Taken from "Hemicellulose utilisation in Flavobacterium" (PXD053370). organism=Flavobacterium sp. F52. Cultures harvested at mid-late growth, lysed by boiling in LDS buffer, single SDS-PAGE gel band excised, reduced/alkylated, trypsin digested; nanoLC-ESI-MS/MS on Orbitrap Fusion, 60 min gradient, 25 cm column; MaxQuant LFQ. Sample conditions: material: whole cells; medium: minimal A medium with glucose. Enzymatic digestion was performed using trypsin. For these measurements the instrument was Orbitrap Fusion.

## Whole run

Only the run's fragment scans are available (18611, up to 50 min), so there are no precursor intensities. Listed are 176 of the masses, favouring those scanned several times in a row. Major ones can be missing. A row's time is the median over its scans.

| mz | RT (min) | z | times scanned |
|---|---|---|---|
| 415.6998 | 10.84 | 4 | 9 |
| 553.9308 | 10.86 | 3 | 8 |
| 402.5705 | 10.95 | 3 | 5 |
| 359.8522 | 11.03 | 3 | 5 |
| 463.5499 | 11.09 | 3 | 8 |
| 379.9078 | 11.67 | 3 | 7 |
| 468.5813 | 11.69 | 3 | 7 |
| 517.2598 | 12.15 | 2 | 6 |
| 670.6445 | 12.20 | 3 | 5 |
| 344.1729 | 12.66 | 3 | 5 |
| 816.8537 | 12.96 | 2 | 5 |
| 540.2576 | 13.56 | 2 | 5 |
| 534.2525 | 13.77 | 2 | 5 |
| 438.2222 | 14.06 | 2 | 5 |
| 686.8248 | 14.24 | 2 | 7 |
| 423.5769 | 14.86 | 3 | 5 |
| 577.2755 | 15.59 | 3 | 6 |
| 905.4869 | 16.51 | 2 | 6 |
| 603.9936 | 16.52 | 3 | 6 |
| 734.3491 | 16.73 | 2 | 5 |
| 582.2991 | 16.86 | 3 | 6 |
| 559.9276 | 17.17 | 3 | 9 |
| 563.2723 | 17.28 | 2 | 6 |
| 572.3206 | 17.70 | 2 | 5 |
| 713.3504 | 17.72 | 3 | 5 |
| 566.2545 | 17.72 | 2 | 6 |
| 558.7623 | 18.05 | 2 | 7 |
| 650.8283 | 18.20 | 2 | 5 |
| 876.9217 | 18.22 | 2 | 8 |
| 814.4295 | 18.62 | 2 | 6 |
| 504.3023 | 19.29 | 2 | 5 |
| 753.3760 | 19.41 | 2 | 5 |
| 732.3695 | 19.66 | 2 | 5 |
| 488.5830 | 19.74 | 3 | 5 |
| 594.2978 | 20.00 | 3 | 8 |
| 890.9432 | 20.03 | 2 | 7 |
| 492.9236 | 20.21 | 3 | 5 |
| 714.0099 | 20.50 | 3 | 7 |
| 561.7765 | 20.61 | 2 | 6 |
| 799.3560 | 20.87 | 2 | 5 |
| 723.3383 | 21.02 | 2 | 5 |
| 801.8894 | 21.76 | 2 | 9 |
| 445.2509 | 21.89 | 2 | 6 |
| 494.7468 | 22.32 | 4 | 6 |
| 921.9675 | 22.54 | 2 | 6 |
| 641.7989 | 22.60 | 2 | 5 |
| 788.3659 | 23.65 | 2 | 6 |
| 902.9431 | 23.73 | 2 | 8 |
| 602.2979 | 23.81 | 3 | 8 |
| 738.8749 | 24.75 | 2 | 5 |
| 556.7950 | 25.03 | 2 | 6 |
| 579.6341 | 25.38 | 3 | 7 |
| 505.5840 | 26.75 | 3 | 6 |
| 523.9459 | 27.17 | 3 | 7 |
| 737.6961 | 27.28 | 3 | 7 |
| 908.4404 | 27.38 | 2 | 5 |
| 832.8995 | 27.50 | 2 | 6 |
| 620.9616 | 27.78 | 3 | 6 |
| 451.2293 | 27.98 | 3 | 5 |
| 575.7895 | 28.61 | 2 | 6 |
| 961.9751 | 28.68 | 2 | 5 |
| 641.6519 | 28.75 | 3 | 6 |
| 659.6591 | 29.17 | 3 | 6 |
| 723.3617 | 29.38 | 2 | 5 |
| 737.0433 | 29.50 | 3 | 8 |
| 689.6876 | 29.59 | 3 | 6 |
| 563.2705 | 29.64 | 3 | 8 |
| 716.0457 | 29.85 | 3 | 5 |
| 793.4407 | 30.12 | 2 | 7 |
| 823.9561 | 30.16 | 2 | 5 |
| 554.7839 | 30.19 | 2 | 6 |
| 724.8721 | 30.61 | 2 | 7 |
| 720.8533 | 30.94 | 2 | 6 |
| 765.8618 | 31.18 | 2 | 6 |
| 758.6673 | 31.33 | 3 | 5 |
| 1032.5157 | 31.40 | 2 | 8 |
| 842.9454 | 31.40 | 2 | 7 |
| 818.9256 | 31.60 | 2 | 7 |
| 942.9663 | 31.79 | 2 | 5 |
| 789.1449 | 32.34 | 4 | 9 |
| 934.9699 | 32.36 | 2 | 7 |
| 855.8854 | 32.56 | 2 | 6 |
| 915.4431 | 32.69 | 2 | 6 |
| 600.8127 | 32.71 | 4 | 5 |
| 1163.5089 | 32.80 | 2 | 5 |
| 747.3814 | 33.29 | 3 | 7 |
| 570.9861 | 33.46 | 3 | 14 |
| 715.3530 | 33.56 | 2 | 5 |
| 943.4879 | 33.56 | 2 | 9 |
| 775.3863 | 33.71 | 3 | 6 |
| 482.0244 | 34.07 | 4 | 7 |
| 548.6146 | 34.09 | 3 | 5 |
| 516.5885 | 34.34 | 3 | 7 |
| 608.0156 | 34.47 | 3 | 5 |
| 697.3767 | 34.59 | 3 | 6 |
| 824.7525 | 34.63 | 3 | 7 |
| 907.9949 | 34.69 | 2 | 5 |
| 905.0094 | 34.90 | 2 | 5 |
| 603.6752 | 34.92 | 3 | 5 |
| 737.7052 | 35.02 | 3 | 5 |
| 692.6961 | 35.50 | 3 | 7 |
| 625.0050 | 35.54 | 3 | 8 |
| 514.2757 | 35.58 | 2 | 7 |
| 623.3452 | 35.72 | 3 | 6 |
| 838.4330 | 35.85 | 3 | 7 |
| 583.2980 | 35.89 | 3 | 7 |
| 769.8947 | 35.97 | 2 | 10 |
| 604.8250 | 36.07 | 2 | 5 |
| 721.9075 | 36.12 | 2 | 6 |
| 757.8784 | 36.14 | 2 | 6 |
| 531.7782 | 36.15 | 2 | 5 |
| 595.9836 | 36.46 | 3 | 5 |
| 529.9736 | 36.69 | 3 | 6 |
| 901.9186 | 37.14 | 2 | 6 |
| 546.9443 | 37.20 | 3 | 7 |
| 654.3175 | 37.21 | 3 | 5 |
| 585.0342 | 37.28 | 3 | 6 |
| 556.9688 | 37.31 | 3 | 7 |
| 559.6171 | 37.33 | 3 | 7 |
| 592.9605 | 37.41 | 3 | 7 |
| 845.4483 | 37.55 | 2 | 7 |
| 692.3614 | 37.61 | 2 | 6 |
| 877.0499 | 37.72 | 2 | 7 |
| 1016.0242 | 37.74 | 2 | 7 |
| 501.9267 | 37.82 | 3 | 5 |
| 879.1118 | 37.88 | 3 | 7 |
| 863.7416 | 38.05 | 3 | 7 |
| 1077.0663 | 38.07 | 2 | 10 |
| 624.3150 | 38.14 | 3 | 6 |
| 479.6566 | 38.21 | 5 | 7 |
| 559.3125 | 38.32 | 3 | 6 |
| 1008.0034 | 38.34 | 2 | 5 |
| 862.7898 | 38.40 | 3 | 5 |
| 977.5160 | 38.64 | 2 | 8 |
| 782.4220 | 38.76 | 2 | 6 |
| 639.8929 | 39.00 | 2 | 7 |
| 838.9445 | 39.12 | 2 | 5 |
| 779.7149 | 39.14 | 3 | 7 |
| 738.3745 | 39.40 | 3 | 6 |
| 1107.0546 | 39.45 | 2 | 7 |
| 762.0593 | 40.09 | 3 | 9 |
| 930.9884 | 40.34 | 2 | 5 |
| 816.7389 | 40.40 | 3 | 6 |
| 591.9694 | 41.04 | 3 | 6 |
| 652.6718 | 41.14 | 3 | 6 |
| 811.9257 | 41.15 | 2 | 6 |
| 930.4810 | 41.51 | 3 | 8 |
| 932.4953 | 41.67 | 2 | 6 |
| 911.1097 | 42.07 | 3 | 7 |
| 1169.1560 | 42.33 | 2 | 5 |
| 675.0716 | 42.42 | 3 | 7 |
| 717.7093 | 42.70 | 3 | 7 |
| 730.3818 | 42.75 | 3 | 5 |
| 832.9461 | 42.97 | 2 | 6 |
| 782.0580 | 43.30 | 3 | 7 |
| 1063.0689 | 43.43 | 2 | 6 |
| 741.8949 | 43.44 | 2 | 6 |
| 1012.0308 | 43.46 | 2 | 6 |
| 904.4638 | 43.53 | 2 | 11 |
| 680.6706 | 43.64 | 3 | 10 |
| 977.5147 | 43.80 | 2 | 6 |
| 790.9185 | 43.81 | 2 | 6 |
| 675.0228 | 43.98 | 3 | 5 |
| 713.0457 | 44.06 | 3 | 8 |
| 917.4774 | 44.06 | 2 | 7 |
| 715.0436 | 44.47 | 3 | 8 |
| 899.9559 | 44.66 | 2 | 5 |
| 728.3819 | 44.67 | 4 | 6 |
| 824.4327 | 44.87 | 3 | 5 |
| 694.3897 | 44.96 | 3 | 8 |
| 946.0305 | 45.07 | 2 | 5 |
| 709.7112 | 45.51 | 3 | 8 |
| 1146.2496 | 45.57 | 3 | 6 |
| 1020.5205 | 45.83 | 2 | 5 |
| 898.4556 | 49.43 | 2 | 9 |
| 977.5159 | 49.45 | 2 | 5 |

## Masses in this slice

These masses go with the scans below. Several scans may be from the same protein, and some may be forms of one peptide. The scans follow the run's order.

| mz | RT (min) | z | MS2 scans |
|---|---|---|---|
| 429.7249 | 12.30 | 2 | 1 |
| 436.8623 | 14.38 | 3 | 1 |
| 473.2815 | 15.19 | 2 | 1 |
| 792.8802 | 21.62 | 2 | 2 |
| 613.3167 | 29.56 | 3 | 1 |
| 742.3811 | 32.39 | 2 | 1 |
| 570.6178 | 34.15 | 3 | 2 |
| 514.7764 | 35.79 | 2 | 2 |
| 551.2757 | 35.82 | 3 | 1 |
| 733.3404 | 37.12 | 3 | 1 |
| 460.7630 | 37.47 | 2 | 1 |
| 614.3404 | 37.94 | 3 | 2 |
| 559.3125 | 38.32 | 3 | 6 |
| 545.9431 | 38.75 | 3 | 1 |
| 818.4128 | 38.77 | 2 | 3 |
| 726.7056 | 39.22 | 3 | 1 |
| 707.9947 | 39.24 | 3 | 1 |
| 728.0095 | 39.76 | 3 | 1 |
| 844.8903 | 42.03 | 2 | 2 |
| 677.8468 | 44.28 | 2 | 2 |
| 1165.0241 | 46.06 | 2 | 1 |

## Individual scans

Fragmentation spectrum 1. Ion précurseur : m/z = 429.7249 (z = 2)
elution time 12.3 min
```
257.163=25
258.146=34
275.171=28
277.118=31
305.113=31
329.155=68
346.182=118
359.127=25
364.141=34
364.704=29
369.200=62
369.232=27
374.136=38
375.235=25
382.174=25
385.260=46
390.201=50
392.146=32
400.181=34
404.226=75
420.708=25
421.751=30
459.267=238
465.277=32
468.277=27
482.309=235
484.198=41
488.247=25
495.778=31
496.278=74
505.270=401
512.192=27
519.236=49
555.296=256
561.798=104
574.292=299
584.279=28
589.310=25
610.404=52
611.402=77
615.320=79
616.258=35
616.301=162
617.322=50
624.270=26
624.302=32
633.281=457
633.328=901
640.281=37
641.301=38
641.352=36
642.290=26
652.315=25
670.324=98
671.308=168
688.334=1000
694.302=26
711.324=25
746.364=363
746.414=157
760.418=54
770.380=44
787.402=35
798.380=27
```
Candidate: AVNDLGNR [99%]
Peaks accounted for:
346.18 → y3 +GNR
459.27 → y4 +L
574.29 → y5 +D
688.33 → y6 +N
787.40 → y7 +V
400.18 → b4
329.16 → y3-NH3
670.32 → y6-H2O
671.31 → y6-NH3
770.38 → y7-NH3
382.17 → b4-H2O
257.16 → a3
Likely interfering peptide: IIQTTAGR, charge 2, m/z 430.25; its peaks: y4 404.23, y5 505.27, y6 633.33, y7 746.41

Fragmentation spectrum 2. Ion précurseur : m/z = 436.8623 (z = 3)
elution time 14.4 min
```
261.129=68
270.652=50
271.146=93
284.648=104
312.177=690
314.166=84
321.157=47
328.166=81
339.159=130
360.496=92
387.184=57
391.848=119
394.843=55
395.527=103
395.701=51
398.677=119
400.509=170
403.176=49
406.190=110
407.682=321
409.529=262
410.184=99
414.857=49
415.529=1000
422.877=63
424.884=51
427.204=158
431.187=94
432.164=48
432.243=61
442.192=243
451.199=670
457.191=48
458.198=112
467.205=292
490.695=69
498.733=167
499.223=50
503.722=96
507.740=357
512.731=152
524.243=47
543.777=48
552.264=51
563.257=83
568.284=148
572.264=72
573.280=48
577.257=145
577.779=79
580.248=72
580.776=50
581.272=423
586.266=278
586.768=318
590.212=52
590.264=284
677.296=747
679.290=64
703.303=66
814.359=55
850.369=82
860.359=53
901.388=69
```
Candidate: M(ox)FLSHSYDHR [99%]
Peaks accounted for:
312.18 → y2 +HR
427.20 → y3 +D
590.26 → y4 +Y
677.30 → y5 +S
814.36 → y6 +H
407.68 → y6++
901.39 → y7 +S
451.20 → y7++
507.74 → y8++ +L
581.27 → y9++ +F
398.68 → y6-H2O++
442.19 → y7-H2O++
498.73 → y8-H2O++
499.22 → y8-NH3++
568.28 → b5-CH4SO
415.53 → p-CH4SO+++
431.19 → p-NH3+++

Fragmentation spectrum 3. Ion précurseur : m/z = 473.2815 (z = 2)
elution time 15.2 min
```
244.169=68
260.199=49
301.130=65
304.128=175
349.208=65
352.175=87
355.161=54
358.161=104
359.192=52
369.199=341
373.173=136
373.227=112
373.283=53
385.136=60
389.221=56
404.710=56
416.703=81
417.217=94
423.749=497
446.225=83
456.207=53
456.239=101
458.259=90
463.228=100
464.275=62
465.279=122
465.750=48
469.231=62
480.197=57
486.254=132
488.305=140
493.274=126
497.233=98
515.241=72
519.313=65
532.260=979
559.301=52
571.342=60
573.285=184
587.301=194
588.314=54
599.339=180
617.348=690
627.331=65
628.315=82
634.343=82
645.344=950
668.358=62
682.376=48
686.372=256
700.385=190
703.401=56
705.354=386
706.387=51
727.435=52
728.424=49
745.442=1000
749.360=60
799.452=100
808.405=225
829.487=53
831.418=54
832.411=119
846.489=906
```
Candidate: VTKEDILK [99%]
Peaks accounted for:
260.20 → y2 +LK
373.28 → y3 +I
488.31 → y4 +D
617.35 → y5 +E
745.44 → y6 +K
373.23 → y6++
846.49 → y7 +T
423.75 → y7++
458.26 → b4
573.29 → b5 +D
686.37 → b6 +I
799.45 → b7 +L
599.34 → y5-H2O
727.44 → y6-H2O
668.36 → b6-H2O
464.28 → p-H2O++
355.16 → internal KED-H2O
358.16 → internal EDI
359.19 → internal TKE
373.17 → internal KED
486.25 → internal KEDI

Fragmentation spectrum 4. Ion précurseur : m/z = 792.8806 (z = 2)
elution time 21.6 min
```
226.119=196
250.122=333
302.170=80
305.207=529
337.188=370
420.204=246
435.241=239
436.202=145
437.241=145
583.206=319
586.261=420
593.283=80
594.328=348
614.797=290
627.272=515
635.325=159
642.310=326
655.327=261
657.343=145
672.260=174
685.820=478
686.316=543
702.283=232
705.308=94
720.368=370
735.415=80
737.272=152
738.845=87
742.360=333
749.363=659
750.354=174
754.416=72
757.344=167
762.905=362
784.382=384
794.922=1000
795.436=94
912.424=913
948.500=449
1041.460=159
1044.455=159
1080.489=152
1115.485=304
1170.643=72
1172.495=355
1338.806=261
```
Candidate: TISIEEYNEAC(cam)KK [99%]
Peaks accounted for:
435.24 → y3 +C(cam)KK
635.33 → y5 +EA
749.36 → y6 +N
912.42 → y7 +Y
1041.46 → y8 +E
642.31 → y10++ +IE
685.82 → y11++ +S
742.36 → y12++ +I
302.17 → b3 +TIS
655.33 → b6-H2O
784.38 → p-NH3++
686.32 → y11++ isotope

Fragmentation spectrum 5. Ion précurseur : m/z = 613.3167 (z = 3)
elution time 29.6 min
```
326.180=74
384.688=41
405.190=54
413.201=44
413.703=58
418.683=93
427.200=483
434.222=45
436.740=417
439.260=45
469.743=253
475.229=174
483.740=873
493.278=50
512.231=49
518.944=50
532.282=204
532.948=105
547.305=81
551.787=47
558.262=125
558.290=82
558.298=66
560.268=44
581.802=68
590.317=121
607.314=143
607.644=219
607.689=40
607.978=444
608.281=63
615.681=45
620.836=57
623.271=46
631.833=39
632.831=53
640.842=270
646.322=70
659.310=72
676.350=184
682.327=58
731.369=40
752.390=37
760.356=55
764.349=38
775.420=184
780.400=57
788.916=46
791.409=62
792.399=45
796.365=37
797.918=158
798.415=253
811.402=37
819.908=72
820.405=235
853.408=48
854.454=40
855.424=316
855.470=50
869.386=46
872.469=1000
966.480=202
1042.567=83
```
Candidate: KAGWDTHGLPVELGTEK [99%]
Peaks accounted for:
434.22 → y4
547.31 → y5 +L
676.35 → y6 +E
775.42 → y7 +V
872.47 → y8 +P
436.74 → y8++
493.28 → y9++ +L
1042.57 → y10 +G
590.32 → y11++ +H
640.84 → y12++ +T
791.41 → y14++ +WD
819.91 → y15++ +G
855.42 → y16++ +A
558.26 → b5
659.31 → b6 +T
796.37 → b7 +H
427.20 → b8++ +G
966.48 → b9 +L
483.74 → b9++
581.80 → b11++ +PV
646.32 → b12++ +E
731.37 → b14++ +LG
854.45 → y8-H2O
631.83 → y12-H2O++
811.40 → y15-NH3++
418.68 → b8-NH3++
475.23 → b9-NH3++
607.31 → p-H2O+++
607.64 → p-NH3+++
607.98 → p-NH3+++ isotope

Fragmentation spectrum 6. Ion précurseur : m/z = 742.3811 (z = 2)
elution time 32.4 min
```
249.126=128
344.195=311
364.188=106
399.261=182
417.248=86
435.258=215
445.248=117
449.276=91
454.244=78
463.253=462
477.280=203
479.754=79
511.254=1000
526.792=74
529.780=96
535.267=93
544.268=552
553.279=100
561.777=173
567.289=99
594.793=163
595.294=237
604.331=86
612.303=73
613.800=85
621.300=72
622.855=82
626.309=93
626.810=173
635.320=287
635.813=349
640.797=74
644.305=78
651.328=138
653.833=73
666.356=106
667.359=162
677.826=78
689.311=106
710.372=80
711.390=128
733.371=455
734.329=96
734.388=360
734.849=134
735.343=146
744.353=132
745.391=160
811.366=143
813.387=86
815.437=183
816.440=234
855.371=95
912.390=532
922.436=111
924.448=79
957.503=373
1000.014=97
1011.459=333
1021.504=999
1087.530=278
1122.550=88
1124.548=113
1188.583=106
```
Candidate: LTFTPIM(ox)M(ox)EAVAK [90%]
Peaks accounted for:
811.37 → y7
924.45 → y8 +I
1021.50 → y9 +P
511.25 → y9++
1122.55 → y10 +T
561.78 → y10++
463.25 → b4
957.50 → y9-CH4SO
529.78 → y10-CH4SO++
626.31 → y11-H2O++
344.20 → b3-H2O
445.25 → b4-H2O
435.26 → a4
733.37 → p-H2O++

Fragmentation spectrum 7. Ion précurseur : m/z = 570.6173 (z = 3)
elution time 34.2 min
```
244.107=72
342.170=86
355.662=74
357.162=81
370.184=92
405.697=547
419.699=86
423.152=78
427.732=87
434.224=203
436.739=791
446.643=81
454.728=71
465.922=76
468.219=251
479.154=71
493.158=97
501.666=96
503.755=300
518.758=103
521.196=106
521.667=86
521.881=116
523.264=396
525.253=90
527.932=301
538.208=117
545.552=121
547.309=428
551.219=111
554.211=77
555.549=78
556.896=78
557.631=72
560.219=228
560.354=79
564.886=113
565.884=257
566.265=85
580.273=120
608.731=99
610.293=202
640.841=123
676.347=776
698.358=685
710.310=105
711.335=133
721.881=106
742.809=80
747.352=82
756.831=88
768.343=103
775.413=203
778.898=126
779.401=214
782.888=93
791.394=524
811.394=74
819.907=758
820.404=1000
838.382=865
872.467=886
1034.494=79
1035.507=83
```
Relative to scan 5, the neutral mass is about 128.10 Da lighter. Shared peaks include scan 5's y5, y6, y7, y8, y8++, y12++, y14++ and y15++. Moved by the same mass, divided by the ion's charge: that scan's b9 to 838.38 (b8 here), b9++ to 419.70 (b8++ here).
Candidate: AGWDTHGLPVELGTEK [99%]
Peaks accounted for:
434.22 → y4
547.31 → y5 +L
676.35 → y6 +E
775.41 → y7 +V
872.47 → y8 +P
436.74 → y8++
640.84 → y12++
698.36 → y13++ +D
791.39 → y14++ +W
527.93 → y14+++
819.91 → y15++ +G
838.38 → b8
419.70 → b8++
468.22 → b9++ +P
1034.49 → b10 +V
427.73 → y8-H2O++
782.89 → y14-NH3++
811.39 → y15-NH3++
244.11 → internal GW
820.40 → y15++ isotope

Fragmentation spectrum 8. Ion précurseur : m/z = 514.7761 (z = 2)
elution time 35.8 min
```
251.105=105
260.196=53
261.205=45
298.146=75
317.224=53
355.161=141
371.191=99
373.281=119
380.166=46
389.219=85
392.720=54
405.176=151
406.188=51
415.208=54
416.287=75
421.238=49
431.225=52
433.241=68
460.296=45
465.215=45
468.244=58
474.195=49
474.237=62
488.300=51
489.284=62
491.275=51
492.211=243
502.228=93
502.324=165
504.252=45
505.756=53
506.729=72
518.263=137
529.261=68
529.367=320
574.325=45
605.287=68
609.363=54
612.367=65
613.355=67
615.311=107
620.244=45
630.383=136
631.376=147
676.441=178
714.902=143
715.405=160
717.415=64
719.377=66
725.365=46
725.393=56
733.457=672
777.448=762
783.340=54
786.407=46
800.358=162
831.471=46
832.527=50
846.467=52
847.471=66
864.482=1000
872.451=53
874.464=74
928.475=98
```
Candidate: YSFQELIK at M+1 [90%]
Peaks accounted for:
260.20 → y2 +IK
373.28 → y3 +L
502.32 → y4 +E
630.38 → y5 +Q
777.45 → y6 +F
864.48 → y7 +S
251.11 → b2 +YS
612.37 → y5-H2O
613.36 → y5-NH3
846.47 → y7-H2O
380.17 → b3-H2O
371.19 → internal QEL
405.18 → internal FQE
492.21 → internal SFQE
518.26 → internal FQEL
847.47 → y7-H2O isotope

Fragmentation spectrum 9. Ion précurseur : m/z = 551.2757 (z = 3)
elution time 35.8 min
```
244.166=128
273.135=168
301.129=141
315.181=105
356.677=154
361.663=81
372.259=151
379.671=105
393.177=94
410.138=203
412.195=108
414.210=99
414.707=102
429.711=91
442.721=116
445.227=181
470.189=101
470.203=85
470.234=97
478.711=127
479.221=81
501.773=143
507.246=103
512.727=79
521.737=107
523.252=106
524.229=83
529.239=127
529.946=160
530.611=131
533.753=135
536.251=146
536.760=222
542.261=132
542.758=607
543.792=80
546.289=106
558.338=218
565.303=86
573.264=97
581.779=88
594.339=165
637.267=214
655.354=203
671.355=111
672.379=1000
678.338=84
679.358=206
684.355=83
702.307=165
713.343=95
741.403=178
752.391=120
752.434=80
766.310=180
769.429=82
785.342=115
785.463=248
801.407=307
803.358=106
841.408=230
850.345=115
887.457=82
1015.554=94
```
Candidate: M(ox)FDLNETINWKPK [99%]
Peaks accounted for:
244.17 → y2 +PK
372.26 → y3 +K
558.34 → y4 +W
672.38 → y5 +N
785.46 → y6 +I
1015.55 → y8 +ET
565.30 → y9++ +N
679.36 → y11++ +DL
410.14 → b3 +M(ox)FD
637.27 → b5 +LN
766.31 → b6 +E
655.35 → y5-NH3
573.26 → b5-CH4SO
702.31 → b6-CH4SO
803.36 → b7-CH4SO
529.95 → p-CH4SO+++
414.21 → internal INW

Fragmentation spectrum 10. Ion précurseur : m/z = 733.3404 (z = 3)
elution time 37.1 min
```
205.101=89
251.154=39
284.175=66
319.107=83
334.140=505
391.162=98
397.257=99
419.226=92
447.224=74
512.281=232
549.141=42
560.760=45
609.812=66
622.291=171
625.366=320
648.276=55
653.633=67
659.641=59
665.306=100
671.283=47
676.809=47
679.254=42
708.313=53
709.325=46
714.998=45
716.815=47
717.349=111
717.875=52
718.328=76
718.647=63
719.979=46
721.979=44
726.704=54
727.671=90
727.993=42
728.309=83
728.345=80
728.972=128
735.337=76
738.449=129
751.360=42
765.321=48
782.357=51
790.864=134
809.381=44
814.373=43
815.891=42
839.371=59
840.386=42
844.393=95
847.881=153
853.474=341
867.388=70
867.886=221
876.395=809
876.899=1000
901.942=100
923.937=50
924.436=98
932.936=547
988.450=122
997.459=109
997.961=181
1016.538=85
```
Candidate: GFEIGNM(ox)SESNYDLIDLHK [99%]
Peaks accounted for:
284.18 → y2 +HK
397.26 → y3 +L
512.28 → y4 +D
625.37 → y5 +I
738.45 → y6 +L
853.47 → y7 +D
1016.54 → y8 +Y
717.35 → y12++
790.86 → y13++ +M(ox)
847.88 → y14++ +N
876.40 → y15++ +G
932.94 → y16++ +I
622.29 → y16+++
997.46 → y17++ +E
665.31 → y17+++
334.14 → b3 +GFE
447.22 → b4 +I
765.32 → b7 +GNM(ox)
782.36 → y13-NH3++
815.89 → y14-CH4SO++
839.37 → y14-NH3++
844.39 → y15-CH4SO++
867.39 → y15-H2O++
867.89 → y15-NH3++
923.94 → y16-H2O++
924.44 → y16-NH3++
988.45 → y17-H2O++
419.23 → a4
727.67 → p-NH3+++
319.11 → internal GNM(ox)
876.90 → y15++ isotope
997.96 → y17++ isotope

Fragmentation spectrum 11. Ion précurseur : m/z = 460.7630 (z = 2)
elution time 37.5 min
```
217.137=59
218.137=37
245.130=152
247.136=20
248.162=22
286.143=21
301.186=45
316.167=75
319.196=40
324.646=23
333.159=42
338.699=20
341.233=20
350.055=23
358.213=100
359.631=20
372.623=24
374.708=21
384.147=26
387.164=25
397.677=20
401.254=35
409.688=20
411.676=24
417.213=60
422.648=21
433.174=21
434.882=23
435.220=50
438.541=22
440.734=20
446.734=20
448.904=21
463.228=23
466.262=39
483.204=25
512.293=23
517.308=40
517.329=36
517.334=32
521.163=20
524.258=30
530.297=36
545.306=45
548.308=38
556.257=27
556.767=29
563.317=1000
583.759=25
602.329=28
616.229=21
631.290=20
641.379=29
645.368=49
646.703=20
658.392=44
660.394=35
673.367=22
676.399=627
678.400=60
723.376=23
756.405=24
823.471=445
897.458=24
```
Candidate: PFLPFATK [99%]
Peaks accounted for:
248.16 → y2 +TK
319.20 → y3 +A
466.26 → y4 +F
563.32 → y5 +P
676.40 → y6 +L
338.70 → y6++
823.47 → y7 +F
245.13 → b2 +PF
358.21 → b3 +L
602.33 → b5 +PF
673.37 → b6 +A
301.19 → y3-H2O
545.31 → y5-H2O
658.39 → y6-H2O
756.41 → b7-H2O
217.14 → a2
645.37 → a6
316.17 → internal PFA
417.21 → internal PFAT

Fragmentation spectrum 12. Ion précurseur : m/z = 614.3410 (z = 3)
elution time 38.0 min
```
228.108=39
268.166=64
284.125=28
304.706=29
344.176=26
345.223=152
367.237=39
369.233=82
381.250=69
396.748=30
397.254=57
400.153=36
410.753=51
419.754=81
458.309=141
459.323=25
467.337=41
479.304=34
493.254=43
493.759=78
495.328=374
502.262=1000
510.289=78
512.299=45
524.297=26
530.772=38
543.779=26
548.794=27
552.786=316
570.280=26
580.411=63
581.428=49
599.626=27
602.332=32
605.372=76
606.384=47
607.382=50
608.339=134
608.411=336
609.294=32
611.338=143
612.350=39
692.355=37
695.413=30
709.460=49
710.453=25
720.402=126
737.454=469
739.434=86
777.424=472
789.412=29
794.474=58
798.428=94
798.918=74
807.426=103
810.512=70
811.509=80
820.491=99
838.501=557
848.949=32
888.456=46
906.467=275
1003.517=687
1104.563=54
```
Candidate: KVPAVIETPEGDFIGIR [99%]
Peaks accounted for:
345.22 → y3 +GIR
458.31 → y4 +I
605.37 → y5 +F
720.40 → y6 +D
777.42 → y7 +G
906.47 → y8 +E
1003.52 → y9 +P
502.26 → y9++
1104.56 → y10 +T
552.79 → y10++
807.43 → y15++
495.33 → b5
608.41 → b6 +I
304.71 → b6++
737.45 → b7 +E
369.23 → b7++
838.50 → b8 +T
419.75 → b8++
692.36 → b13++
888.46 → y8-H2O
493.25 → y9-H2O++
543.78 → y10-H2O++
798.43 → y15-H2O++
798.92 → y15-NH3++
820.49 → b8-H2O
410.75 → b8-H2O++
709.46 → a7
608.34 → p-H2O+++
268.17 → internal VPA
284.13 → internal PEG
381.25 → internal PAVI
510.29 → internal PAVIE
611.34 → internal PAVIET

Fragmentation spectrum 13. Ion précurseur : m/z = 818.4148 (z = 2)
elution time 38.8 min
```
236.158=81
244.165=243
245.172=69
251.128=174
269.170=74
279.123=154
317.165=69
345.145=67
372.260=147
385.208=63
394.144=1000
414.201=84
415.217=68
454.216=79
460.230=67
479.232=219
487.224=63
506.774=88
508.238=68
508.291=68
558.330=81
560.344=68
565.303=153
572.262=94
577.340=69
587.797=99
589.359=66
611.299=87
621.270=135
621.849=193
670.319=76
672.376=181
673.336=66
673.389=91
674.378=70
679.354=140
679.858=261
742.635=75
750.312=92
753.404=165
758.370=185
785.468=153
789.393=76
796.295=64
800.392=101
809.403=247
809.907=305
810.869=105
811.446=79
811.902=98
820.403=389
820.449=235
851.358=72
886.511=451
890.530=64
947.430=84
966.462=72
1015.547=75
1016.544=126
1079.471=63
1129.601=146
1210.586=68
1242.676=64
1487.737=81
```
Against scan 9, the neutral mass is about 15.99 Da lighter. Recurring here: scan 9's y2, y3, y4, y5, y6, y8, y9++ and y11++. Moved by the same mass: that scan's b3 to 394.14, b5 to 621.27, b6 to 750.31.
Candidate: MFDLNETINWKPK [99%]
Peaks accounted for:
244.17 → y2 +PK
372.26 → y3 +K
558.33 → y4 +W
672.38 → y5 +N
785.47 → y6 +I
886.51 → y7 +T
1015.55 → y8 +E
1129.60 → y9 +N
565.30 → y9++
1242.68 → y10 +L
621.85 → y10++
679.35 → y11++ +D
394.14 → b3 +MFD
621.27 → b5 +LN
750.31 → b6 +E
851.36 → b7 +T
1487.74 → y12-NH3
947.43 → b8-NH3
809.40 → p-H2O++
809.91 → p-NH3++

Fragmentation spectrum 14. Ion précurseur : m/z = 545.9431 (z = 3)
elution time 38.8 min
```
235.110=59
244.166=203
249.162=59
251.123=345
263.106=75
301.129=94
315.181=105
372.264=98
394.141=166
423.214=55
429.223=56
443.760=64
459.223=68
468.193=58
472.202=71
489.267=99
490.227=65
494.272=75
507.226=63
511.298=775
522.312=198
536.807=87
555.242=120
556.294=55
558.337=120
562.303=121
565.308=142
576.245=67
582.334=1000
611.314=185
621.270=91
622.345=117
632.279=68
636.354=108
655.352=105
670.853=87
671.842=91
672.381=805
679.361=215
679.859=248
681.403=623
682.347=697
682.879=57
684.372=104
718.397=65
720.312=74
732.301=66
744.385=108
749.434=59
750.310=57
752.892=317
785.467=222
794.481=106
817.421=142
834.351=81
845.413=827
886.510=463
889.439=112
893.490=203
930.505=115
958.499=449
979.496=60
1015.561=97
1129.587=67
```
The same neutral mass as scan 13, at another charge and at about the same time. Shared peaks include scan 13's y4, y5, y6, y7, y8, y9, y9++ and y11++.
Candidate: MFDLNETINWKPK [99%]
Peaks accounted for:
244.17 → y2 +PK
372.26 → y3 +K
558.34 → y4 +W
672.38 → y5 +N
785.47 → y6 +I
886.51 → y7 +T
443.76 → y7++
1015.56 → y8 +E
1129.59 → y9 +N
565.31 → y9++
679.36 → y11++ +DL
752.89 → y12++ +F
394.14 → b3 +MFD
507.23 → b4 +L
621.27 → b5 +N
750.31 → b6 +E
655.35 → y5-NH3
556.29 → y9-H2O++
670.85 → y11-NH3++
744.39 → y12-NH3++
732.30 → b6-H2O
251.12 → a2
429.22 → internal NWK
472.20 → internal DLNE
490.23 → internal FDLN
679.86 → y11++ isotope

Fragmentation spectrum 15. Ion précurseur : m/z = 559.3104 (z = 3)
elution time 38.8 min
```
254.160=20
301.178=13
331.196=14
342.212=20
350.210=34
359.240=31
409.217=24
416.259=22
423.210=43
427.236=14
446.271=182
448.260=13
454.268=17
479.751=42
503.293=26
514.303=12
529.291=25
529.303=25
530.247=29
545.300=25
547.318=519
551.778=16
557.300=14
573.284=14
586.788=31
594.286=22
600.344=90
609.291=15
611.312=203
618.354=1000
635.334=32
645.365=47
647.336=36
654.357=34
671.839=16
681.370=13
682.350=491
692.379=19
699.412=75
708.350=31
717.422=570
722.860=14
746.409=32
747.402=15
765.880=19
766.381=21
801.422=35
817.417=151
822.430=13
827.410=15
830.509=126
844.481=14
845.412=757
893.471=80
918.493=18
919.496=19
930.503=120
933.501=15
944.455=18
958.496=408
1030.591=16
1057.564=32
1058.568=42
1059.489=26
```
Candidate: no confident match
Part of the spectrum fits: RPELDAYLVATSIAR, charge 3, m/z 558.97; its peaks: b2 254.16, y3 359.24, y4 446.27, y5 547.32, b5 611.31, y6 618.35, b6 682.35, y7 717.42, y8 830.51, b7 845.41, b8 958.50, b9 1057.56

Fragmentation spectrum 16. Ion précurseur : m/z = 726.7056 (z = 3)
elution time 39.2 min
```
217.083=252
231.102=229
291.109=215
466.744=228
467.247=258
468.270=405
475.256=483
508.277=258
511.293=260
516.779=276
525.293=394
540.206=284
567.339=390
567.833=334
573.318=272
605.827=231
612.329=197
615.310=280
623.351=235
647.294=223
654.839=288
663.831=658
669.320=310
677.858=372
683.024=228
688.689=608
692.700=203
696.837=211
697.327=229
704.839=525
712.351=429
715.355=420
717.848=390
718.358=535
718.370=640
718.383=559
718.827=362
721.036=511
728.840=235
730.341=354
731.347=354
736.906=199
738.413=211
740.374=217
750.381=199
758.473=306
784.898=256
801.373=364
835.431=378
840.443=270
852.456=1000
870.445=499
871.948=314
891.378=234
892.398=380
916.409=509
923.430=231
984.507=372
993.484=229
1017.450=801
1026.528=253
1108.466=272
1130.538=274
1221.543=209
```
Candidate: NPNLGEKIPVVTDADYSAFK [90%]
Peaks accounted for:
615.31 → y5
730.34 → y6 +D
801.37 → y7 +A
916.41 → y8 +D
1017.45 → y9 +T
870.45 → y16++
688.69 → y19+++ +PNL
623.35 → b12-NH3++
721.04 → p-NH3+++

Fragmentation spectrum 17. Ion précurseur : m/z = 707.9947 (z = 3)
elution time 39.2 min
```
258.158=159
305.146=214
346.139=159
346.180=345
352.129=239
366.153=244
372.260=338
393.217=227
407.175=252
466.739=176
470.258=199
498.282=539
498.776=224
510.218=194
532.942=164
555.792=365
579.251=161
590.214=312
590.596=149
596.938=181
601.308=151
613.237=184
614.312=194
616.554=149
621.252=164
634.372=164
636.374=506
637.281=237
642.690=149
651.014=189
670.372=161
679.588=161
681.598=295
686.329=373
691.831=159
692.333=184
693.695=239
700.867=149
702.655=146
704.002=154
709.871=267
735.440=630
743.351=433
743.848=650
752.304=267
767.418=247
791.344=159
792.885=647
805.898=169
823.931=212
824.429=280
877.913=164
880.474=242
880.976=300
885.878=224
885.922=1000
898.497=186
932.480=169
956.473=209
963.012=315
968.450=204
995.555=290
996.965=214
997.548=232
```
Candidate: MGYWVDMEDPYVTYKPK [99%]
Peaks accounted for:
372.26 → y3 +KPK
636.37 → y5 +TY
735.44 → y6 +V
898.50 → y7 +Y
995.56 → y8 +P
498.28 → y8++
555.79 → y9++ +D
743.35 → y12++ +DME
792.89 → y13++ +V
885.92 → y14++ +W
352.13 → b3 +MGY
637.28 → b5 +WV
752.30 → b6 +D
743.85 → y12++ isotope

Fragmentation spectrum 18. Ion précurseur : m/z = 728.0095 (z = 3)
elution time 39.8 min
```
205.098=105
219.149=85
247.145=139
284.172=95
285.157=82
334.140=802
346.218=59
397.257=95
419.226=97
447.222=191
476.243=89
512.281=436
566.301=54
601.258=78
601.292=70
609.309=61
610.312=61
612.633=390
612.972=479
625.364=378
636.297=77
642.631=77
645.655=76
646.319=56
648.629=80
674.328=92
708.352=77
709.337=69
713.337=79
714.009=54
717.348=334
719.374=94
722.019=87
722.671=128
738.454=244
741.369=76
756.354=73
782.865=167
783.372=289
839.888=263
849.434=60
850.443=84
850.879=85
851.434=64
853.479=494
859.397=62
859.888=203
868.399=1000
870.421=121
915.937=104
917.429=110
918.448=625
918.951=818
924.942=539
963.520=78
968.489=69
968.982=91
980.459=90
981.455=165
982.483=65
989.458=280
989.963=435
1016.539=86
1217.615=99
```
Compared with scan 10, this peptide measures about 15.99 Da lighter. Shared peaks include scan 10's y2, y3, y4, y5, y6, y7, y8 and y12++. Moved by the same mass, divided by the ion's charge: that scan's y13++ to 782.87, y14++ to 839.89, y15++ to 868.40, y16++ to 924.94, y17++ to 989.46.
Candidate: GFEIGNMSESNYDLIDLHK [99%]
Peaks accounted for:
284.17 → y2 +HK
397.26 → y3 +L
512.28 → y4 +D
625.36 → y5 +I
738.45 → y6 +L
853.48 → y7 +D
1016.54 → y8 +Y
1217.62 → y10 +SN
609.31 → y10++
717.35 → y12++ +SE
782.87 → y13++ +M
839.89 → y14++ +N
868.40 → y15++ +G
924.94 → y16++ +I
989.46 → y17++ +E
205.10 → b2 +GF
334.14 → b3 +E
447.22 → b4 +I
708.35 → y12-H2O++
859.40 → y15-H2O++
859.89 → y15-NH3++
915.94 → y16-H2O++
980.46 → y17-H2O++
601.26 → b6-NH3
419.23 → a4
285.16 → internal IGN
783.37 → y13++ isotope
989.96 → y17++ isotope

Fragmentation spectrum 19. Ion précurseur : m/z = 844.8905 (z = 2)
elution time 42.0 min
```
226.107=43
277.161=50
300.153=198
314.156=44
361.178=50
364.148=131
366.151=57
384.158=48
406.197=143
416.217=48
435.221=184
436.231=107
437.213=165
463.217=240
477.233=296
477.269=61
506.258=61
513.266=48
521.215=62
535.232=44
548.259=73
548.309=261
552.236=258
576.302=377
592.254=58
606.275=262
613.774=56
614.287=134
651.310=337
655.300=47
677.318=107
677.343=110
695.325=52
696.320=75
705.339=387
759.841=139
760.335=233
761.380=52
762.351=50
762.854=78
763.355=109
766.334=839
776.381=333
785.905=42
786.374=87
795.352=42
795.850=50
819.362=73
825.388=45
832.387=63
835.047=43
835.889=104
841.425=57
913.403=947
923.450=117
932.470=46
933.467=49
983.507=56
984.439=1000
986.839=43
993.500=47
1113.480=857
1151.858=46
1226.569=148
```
Candidate: VAEYLEAFDVDRDF [99%]
Peaks accounted for:
437.21 → y3 +RDF
552.24 → y4 +D
651.31 → y5 +V
766.33 → y6 +D
913.40 → y7 +F
984.44 → y8 +A
1113.48 → y9 +E
1226.57 → y10 +L
695.33 → y11++ +Y
759.84 → y12++ +E
795.35 → y13++ +A
300.15 → b3 +VAE
463.22 → b4 +Y
576.30 → b5 +L
705.34 → b6 +E
776.38 → b7 +A
923.45 → b8 +F
762.35 → b13++
696.32 → b12-NH3++
435.22 → a4
548.31 → a5
677.34 → a6
835.89 → p-H2O++
364.15 → internal AEY
406.20 → internal EYL
477.23 → internal AEYL
762.85 → b13++ isotope
763.36 → b13++ 2nd isotope
795.85 → y13++ isotope

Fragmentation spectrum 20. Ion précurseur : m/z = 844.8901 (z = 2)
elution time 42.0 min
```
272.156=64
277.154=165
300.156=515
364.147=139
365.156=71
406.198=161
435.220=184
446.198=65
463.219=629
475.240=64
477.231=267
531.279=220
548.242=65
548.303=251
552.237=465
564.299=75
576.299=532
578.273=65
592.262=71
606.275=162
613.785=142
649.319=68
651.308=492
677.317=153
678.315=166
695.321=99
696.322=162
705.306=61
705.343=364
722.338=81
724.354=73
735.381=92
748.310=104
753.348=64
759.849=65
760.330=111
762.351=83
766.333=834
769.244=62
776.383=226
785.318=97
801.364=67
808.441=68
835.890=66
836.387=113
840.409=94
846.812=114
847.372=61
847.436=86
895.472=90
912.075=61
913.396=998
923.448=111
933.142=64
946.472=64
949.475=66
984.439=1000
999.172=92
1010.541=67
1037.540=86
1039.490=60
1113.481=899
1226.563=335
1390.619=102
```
The same precursor as scan 19 and at about the same time. Recurring here: scan 19's y4, y5, y6, y7, y8, y9, y10 and y11++.
Candidate: VAEYLEAFDVDRDF [99%]
Peaks accounted for:
552.24 → y4
651.31 → y5 +V
766.33 → y6 +D
913.40 → y7 +F
984.44 → y8 +A
1113.48 → y9 +E
1226.56 → y10 +L
613.79 → y10++
695.32 → y11++ +Y
300.16 → b3 +VAE
463.22 → b4 +Y
576.30 → b5 +L
705.34 → b6 +E
776.38 → b7 +A
923.45 → b8 +F
762.35 → b13++
548.24 → y9-H2O++
696.32 → b12-NH3++
753.35 → b13-H2O++
272.16 → a3
435.22 → a4
548.30 → a5
835.89 → p-H2O++
836.39 → p-NH3++
277.15 → internal YL
364.15 → internal AEY
406.20 → internal EYL
477.23 → internal AEYL

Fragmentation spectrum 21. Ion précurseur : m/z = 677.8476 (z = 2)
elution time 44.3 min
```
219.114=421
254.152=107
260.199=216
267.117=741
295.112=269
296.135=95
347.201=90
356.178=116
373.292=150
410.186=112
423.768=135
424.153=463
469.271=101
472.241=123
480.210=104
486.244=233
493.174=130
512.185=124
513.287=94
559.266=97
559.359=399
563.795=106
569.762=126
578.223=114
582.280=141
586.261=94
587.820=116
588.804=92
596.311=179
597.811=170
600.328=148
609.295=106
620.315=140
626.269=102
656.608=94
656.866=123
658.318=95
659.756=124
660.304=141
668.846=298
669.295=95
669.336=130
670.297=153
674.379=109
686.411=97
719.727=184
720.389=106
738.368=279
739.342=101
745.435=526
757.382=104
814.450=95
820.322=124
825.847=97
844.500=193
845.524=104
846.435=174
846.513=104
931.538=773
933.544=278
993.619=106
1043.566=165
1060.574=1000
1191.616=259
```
Candidate: YMESVWWLLK [99%]
Peaks accounted for:
260.20 → y2 +LK
559.36 → y4 +WL
745.44 → y5 +W
844.50 → y6 +V
931.54 → y7 +S
1060.57 → y8 +E
1191.62 → y9 +M
596.31 → y9++
295.11 → b2 +YM
424.15 → b3 +E
1043.57 → y8-NH3
493.17 → b4-H2O
267.12 → a2
668.85 → p-H2O++
669.34 → p-NH3++
559.27 → internal SVWW

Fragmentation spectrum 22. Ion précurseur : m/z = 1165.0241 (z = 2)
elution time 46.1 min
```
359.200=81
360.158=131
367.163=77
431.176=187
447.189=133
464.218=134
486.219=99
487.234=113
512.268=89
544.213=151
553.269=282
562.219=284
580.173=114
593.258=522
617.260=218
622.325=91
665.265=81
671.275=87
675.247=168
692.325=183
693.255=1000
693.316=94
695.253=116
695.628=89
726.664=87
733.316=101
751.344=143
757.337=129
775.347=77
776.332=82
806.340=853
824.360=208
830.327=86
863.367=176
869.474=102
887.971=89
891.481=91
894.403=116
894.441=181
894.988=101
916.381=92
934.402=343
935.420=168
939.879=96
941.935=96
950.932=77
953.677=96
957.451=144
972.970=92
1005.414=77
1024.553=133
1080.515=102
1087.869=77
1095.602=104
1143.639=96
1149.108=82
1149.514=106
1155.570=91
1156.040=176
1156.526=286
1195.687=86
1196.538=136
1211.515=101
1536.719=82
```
Candidate: SDIDMMIGASLDSVAMVEGEMK [99%]
Peaks accounted for:
464.22 → y4
593.26 → y5 +E
692.33 → y6 +V
894.40 → y8 +AM
1080.52 → y10 +SV
431.18 → b4
562.22 → b5 +M
693.26 → b6 +M
806.34 → b7 +I
863.37 → b8 +G
934.40 → b9 +A
447.19 → y4-NH3
544.21 → b5-H2O
675.25 → b6-H2O
916.38 → b9-H2O
665.27 → a6
1156.53 → p-NH3++
360.16 → internal IDM

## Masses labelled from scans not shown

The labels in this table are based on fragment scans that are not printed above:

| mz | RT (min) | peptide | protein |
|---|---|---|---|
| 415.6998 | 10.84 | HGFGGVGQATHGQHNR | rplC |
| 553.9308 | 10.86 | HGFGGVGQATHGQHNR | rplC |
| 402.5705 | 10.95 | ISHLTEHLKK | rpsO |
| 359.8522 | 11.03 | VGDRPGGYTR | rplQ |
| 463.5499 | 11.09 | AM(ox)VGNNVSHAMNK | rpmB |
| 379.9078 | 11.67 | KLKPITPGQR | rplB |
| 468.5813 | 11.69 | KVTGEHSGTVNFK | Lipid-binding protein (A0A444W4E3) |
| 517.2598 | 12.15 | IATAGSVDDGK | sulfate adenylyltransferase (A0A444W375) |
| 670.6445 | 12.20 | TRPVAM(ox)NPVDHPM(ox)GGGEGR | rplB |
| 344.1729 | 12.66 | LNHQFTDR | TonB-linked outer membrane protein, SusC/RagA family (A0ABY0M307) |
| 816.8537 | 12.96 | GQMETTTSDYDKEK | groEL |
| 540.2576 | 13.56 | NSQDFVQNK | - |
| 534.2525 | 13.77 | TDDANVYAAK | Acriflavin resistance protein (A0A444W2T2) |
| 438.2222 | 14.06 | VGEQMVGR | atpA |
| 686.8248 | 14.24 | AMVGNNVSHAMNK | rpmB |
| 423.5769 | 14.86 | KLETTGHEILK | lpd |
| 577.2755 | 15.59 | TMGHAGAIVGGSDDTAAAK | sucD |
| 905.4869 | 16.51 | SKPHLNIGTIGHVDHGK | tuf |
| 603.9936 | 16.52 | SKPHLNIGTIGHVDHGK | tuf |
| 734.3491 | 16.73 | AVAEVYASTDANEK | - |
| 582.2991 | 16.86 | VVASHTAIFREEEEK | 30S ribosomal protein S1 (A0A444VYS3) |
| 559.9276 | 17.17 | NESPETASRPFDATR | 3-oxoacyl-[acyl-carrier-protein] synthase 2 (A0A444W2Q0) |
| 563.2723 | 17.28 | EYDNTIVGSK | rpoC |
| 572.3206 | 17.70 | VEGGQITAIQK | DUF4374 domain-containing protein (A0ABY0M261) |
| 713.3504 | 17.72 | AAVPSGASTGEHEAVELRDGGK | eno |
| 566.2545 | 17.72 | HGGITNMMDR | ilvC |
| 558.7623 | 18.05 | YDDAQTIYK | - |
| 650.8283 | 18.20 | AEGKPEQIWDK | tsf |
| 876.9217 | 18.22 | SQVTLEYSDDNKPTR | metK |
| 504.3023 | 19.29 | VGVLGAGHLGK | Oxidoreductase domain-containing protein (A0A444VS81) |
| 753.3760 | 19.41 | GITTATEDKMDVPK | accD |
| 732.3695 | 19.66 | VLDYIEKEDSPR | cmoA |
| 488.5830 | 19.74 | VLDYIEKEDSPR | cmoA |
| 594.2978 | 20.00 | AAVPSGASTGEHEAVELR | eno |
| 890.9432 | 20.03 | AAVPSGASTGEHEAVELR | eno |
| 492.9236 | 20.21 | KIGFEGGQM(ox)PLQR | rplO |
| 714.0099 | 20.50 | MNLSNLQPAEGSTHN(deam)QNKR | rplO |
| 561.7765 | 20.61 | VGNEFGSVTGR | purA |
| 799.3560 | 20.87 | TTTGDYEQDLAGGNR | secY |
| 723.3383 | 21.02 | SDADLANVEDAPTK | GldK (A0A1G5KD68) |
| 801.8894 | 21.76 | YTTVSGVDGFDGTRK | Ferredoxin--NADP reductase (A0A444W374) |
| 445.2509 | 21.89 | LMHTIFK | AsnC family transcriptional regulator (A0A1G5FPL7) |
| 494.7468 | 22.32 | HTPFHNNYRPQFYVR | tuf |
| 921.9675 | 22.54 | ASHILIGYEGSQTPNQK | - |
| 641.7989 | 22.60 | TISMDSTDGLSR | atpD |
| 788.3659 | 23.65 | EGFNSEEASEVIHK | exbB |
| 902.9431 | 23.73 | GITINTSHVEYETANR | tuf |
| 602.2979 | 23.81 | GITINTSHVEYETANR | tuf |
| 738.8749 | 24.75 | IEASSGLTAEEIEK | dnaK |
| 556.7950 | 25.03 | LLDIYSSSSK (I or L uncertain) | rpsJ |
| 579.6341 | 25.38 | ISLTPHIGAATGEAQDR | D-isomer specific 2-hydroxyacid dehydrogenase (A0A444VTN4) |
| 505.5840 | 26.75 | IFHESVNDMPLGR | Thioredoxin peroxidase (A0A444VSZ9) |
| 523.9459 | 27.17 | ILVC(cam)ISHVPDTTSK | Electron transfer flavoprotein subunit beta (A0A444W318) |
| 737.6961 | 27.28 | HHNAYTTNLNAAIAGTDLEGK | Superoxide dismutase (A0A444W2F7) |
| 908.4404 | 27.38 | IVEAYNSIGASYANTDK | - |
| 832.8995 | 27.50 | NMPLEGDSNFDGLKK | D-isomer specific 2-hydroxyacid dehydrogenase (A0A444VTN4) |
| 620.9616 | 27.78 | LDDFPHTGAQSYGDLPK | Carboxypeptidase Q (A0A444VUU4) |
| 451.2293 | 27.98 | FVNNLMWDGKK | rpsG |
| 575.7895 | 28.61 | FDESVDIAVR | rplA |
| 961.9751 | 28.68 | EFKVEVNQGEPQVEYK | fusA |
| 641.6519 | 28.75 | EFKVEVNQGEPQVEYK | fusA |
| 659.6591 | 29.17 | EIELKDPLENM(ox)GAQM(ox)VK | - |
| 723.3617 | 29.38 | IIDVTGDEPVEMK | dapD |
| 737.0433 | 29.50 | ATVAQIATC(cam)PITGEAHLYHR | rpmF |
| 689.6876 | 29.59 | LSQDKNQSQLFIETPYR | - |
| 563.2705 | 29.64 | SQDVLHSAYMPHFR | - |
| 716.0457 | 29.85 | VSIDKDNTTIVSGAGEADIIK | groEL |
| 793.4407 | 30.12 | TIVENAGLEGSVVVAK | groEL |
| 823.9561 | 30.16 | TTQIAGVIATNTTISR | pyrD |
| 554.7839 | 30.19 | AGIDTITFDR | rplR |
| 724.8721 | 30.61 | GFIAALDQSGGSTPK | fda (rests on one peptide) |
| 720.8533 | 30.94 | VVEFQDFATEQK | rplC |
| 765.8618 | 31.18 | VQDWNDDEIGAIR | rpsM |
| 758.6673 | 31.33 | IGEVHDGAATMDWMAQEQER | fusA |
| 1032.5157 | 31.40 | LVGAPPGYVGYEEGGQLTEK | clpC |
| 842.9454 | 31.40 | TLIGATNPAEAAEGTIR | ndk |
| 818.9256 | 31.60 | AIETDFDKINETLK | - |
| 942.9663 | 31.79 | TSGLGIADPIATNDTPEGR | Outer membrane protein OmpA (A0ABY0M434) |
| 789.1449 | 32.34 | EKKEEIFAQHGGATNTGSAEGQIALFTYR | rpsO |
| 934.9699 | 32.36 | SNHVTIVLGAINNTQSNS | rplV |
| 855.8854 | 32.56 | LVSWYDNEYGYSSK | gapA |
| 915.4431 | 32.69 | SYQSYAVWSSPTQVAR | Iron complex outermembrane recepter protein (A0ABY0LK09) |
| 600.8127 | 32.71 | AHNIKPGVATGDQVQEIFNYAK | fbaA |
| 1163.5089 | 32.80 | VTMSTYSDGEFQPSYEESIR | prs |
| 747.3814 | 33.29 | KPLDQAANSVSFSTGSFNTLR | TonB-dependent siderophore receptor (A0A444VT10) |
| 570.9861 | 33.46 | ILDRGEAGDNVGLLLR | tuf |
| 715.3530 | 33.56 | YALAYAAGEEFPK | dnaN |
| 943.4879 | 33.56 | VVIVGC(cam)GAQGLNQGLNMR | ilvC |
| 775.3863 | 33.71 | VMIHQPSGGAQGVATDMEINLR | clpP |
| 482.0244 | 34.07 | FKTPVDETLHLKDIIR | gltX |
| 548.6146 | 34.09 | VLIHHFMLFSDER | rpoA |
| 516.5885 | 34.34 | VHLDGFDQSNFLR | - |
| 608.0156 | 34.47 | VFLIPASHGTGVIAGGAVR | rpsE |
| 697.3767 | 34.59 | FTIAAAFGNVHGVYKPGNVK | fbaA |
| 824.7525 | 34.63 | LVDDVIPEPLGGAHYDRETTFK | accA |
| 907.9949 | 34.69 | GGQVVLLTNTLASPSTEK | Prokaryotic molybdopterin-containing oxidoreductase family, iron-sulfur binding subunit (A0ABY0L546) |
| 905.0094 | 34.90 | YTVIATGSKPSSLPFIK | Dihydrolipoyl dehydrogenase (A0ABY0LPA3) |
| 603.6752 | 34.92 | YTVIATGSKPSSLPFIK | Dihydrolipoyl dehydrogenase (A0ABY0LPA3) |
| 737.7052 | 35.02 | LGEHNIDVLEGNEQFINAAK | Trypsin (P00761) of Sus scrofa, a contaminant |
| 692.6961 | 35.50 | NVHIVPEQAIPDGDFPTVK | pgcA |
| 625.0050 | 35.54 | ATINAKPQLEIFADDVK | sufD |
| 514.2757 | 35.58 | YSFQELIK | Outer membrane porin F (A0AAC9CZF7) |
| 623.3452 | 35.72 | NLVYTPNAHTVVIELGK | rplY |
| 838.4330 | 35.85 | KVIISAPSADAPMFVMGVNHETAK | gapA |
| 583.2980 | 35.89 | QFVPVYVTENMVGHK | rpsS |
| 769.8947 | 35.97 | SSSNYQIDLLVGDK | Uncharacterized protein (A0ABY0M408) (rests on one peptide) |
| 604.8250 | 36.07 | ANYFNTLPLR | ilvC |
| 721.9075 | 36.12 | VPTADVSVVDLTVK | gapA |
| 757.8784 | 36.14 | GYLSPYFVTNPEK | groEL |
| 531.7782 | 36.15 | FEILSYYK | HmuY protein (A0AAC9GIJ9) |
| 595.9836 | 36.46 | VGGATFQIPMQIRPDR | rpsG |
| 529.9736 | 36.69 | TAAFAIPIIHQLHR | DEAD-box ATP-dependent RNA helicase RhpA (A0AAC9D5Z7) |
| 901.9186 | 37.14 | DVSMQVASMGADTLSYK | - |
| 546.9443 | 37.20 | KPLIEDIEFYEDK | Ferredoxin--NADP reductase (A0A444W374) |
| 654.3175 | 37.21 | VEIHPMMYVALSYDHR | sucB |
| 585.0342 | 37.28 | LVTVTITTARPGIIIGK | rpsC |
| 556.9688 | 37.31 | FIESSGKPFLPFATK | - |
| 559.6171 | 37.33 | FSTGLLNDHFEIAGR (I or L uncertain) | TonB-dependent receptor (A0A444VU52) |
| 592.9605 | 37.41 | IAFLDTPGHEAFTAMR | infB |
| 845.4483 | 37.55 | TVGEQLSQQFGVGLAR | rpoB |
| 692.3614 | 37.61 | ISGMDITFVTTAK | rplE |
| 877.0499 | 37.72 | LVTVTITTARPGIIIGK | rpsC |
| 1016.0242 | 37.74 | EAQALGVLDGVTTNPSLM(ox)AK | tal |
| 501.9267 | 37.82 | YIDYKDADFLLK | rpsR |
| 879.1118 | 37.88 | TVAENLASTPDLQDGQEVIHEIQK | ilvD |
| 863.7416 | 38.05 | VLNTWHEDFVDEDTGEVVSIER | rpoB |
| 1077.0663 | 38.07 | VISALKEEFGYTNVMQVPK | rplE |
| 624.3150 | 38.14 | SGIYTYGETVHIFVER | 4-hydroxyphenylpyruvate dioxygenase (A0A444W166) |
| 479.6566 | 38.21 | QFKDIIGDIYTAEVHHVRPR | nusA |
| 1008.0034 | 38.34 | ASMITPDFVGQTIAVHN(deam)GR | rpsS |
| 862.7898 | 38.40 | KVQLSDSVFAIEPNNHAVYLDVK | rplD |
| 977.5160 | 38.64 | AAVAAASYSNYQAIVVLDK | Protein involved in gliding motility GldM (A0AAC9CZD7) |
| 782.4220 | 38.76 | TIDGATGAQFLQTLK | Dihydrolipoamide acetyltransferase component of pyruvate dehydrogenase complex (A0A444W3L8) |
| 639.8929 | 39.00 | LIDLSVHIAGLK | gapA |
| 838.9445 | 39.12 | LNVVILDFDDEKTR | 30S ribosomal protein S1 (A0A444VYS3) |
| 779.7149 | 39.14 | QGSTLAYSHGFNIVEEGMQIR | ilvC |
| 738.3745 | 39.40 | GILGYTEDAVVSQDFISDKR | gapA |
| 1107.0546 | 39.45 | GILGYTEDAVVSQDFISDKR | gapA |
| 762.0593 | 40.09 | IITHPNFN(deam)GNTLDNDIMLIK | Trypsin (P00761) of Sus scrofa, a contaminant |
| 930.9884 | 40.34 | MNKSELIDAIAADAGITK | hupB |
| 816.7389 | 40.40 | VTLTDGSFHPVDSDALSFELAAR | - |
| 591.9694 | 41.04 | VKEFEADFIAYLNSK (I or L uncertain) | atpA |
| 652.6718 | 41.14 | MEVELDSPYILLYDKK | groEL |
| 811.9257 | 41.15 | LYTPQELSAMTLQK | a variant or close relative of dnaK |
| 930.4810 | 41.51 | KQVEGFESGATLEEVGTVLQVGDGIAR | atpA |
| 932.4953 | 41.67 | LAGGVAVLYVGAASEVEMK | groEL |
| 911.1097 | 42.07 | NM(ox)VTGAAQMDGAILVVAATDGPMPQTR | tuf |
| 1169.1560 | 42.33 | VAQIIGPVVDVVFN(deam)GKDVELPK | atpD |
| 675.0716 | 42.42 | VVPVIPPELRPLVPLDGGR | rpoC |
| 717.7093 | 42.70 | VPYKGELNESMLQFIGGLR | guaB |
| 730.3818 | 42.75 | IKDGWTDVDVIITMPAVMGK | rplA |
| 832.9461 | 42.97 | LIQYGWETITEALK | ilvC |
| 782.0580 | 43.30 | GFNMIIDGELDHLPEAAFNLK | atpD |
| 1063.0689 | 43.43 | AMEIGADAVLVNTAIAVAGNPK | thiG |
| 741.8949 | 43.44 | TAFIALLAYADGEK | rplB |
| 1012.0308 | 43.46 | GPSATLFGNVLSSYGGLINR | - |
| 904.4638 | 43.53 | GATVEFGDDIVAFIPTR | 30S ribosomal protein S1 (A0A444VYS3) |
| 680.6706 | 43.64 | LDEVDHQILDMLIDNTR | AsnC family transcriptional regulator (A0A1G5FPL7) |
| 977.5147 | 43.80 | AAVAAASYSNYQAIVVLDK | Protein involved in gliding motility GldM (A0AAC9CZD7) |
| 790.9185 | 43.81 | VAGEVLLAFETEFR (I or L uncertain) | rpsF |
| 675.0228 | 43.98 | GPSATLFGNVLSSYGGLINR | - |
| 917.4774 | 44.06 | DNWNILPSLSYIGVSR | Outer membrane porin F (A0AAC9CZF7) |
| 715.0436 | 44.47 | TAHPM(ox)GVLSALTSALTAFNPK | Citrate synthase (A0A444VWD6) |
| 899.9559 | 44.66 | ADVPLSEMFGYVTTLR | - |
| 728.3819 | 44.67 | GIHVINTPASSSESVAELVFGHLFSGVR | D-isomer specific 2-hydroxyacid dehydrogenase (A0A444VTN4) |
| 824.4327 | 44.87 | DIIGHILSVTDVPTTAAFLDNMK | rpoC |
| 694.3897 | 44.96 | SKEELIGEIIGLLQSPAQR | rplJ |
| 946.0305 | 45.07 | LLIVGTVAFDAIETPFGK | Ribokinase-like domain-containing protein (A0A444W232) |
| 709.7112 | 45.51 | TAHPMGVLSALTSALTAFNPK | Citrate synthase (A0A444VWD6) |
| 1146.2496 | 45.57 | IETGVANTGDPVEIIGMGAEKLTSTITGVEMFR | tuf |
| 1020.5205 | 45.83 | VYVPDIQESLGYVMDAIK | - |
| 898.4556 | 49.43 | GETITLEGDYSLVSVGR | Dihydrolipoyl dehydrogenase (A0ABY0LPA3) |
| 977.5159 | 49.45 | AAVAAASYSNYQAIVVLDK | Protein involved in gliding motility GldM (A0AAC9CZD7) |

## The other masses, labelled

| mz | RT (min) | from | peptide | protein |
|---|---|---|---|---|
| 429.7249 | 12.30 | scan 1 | AVNDLGNR | odhB |
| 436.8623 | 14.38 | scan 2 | M(ox)FLSHSYDHR | odhB |
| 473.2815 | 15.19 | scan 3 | VTKEDILK | odhB |
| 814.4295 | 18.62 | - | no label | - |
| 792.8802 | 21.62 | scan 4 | TISIEEYNEAC(cam)KK | ileS |
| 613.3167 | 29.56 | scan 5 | KAGWDTHGLPVELGTEK | ileS |
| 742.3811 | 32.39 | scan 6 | LTFTPIM(ox)M(ox)EAVAK | odhB |
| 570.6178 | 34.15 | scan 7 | AGWDTHGLPVELGTEK | ileS |
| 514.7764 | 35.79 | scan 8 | YSFQELIK at M+1 | Outer membrane porin F (A0AAC9CZF7) |
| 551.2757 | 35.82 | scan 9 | M(ox)FDLNETINWKPK | ileS |
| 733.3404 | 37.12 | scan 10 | GFEIGNM(ox)SESNYDLIDLHK | ileS |
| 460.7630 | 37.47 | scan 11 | PFLPFATK | - |
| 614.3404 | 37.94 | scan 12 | KVPAVIETPEGDFIGIR | odhB |
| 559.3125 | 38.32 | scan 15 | no label | - |
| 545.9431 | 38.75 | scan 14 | MFDLNETINWKPK | ileS |
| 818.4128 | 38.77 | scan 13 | MFDLNETINWKPK | ileS |
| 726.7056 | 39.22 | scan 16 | NPNLGEKIPVVTDADYSAFK | - |
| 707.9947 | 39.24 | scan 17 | MGYWVDMEDPYVTYKPK | ileS |
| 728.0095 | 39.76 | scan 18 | GFEIGNMSESNYDLIDLHK | ileS |
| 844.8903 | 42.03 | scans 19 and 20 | VAEYLEAFDVDRDF | odhB |
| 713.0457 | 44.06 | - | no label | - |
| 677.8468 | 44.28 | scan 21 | YMESVWWLLK | ileS |
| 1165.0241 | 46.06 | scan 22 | SDIDMMIGASLDSVAMVEGEMK | - |

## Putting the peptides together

- Scans 1, 2, 3, 6, 12, 19 and 20: 6 peptides of Dihydrolipoamide acetyltransferase component of pyruvate dehydrogenase complex (odhB, A0AAC9D155, Flavobacterium anhuiense). These scans cover residues 158-165, 275-287, 342-349, 397-413, 416-425 and 439-452 of its 452 residues.
- Scans 4, 5, 7, 9, 10, 13, 14, 17, 18 and 21: 7 peptides of Isoleucine--tRNA ligase (ileS, A0ABY0LDL5, Flavobacterium anhuiense). These scans cover residues 84-100, 112-124, 140-166, 482-494 and 563-581 of its 1133 residues.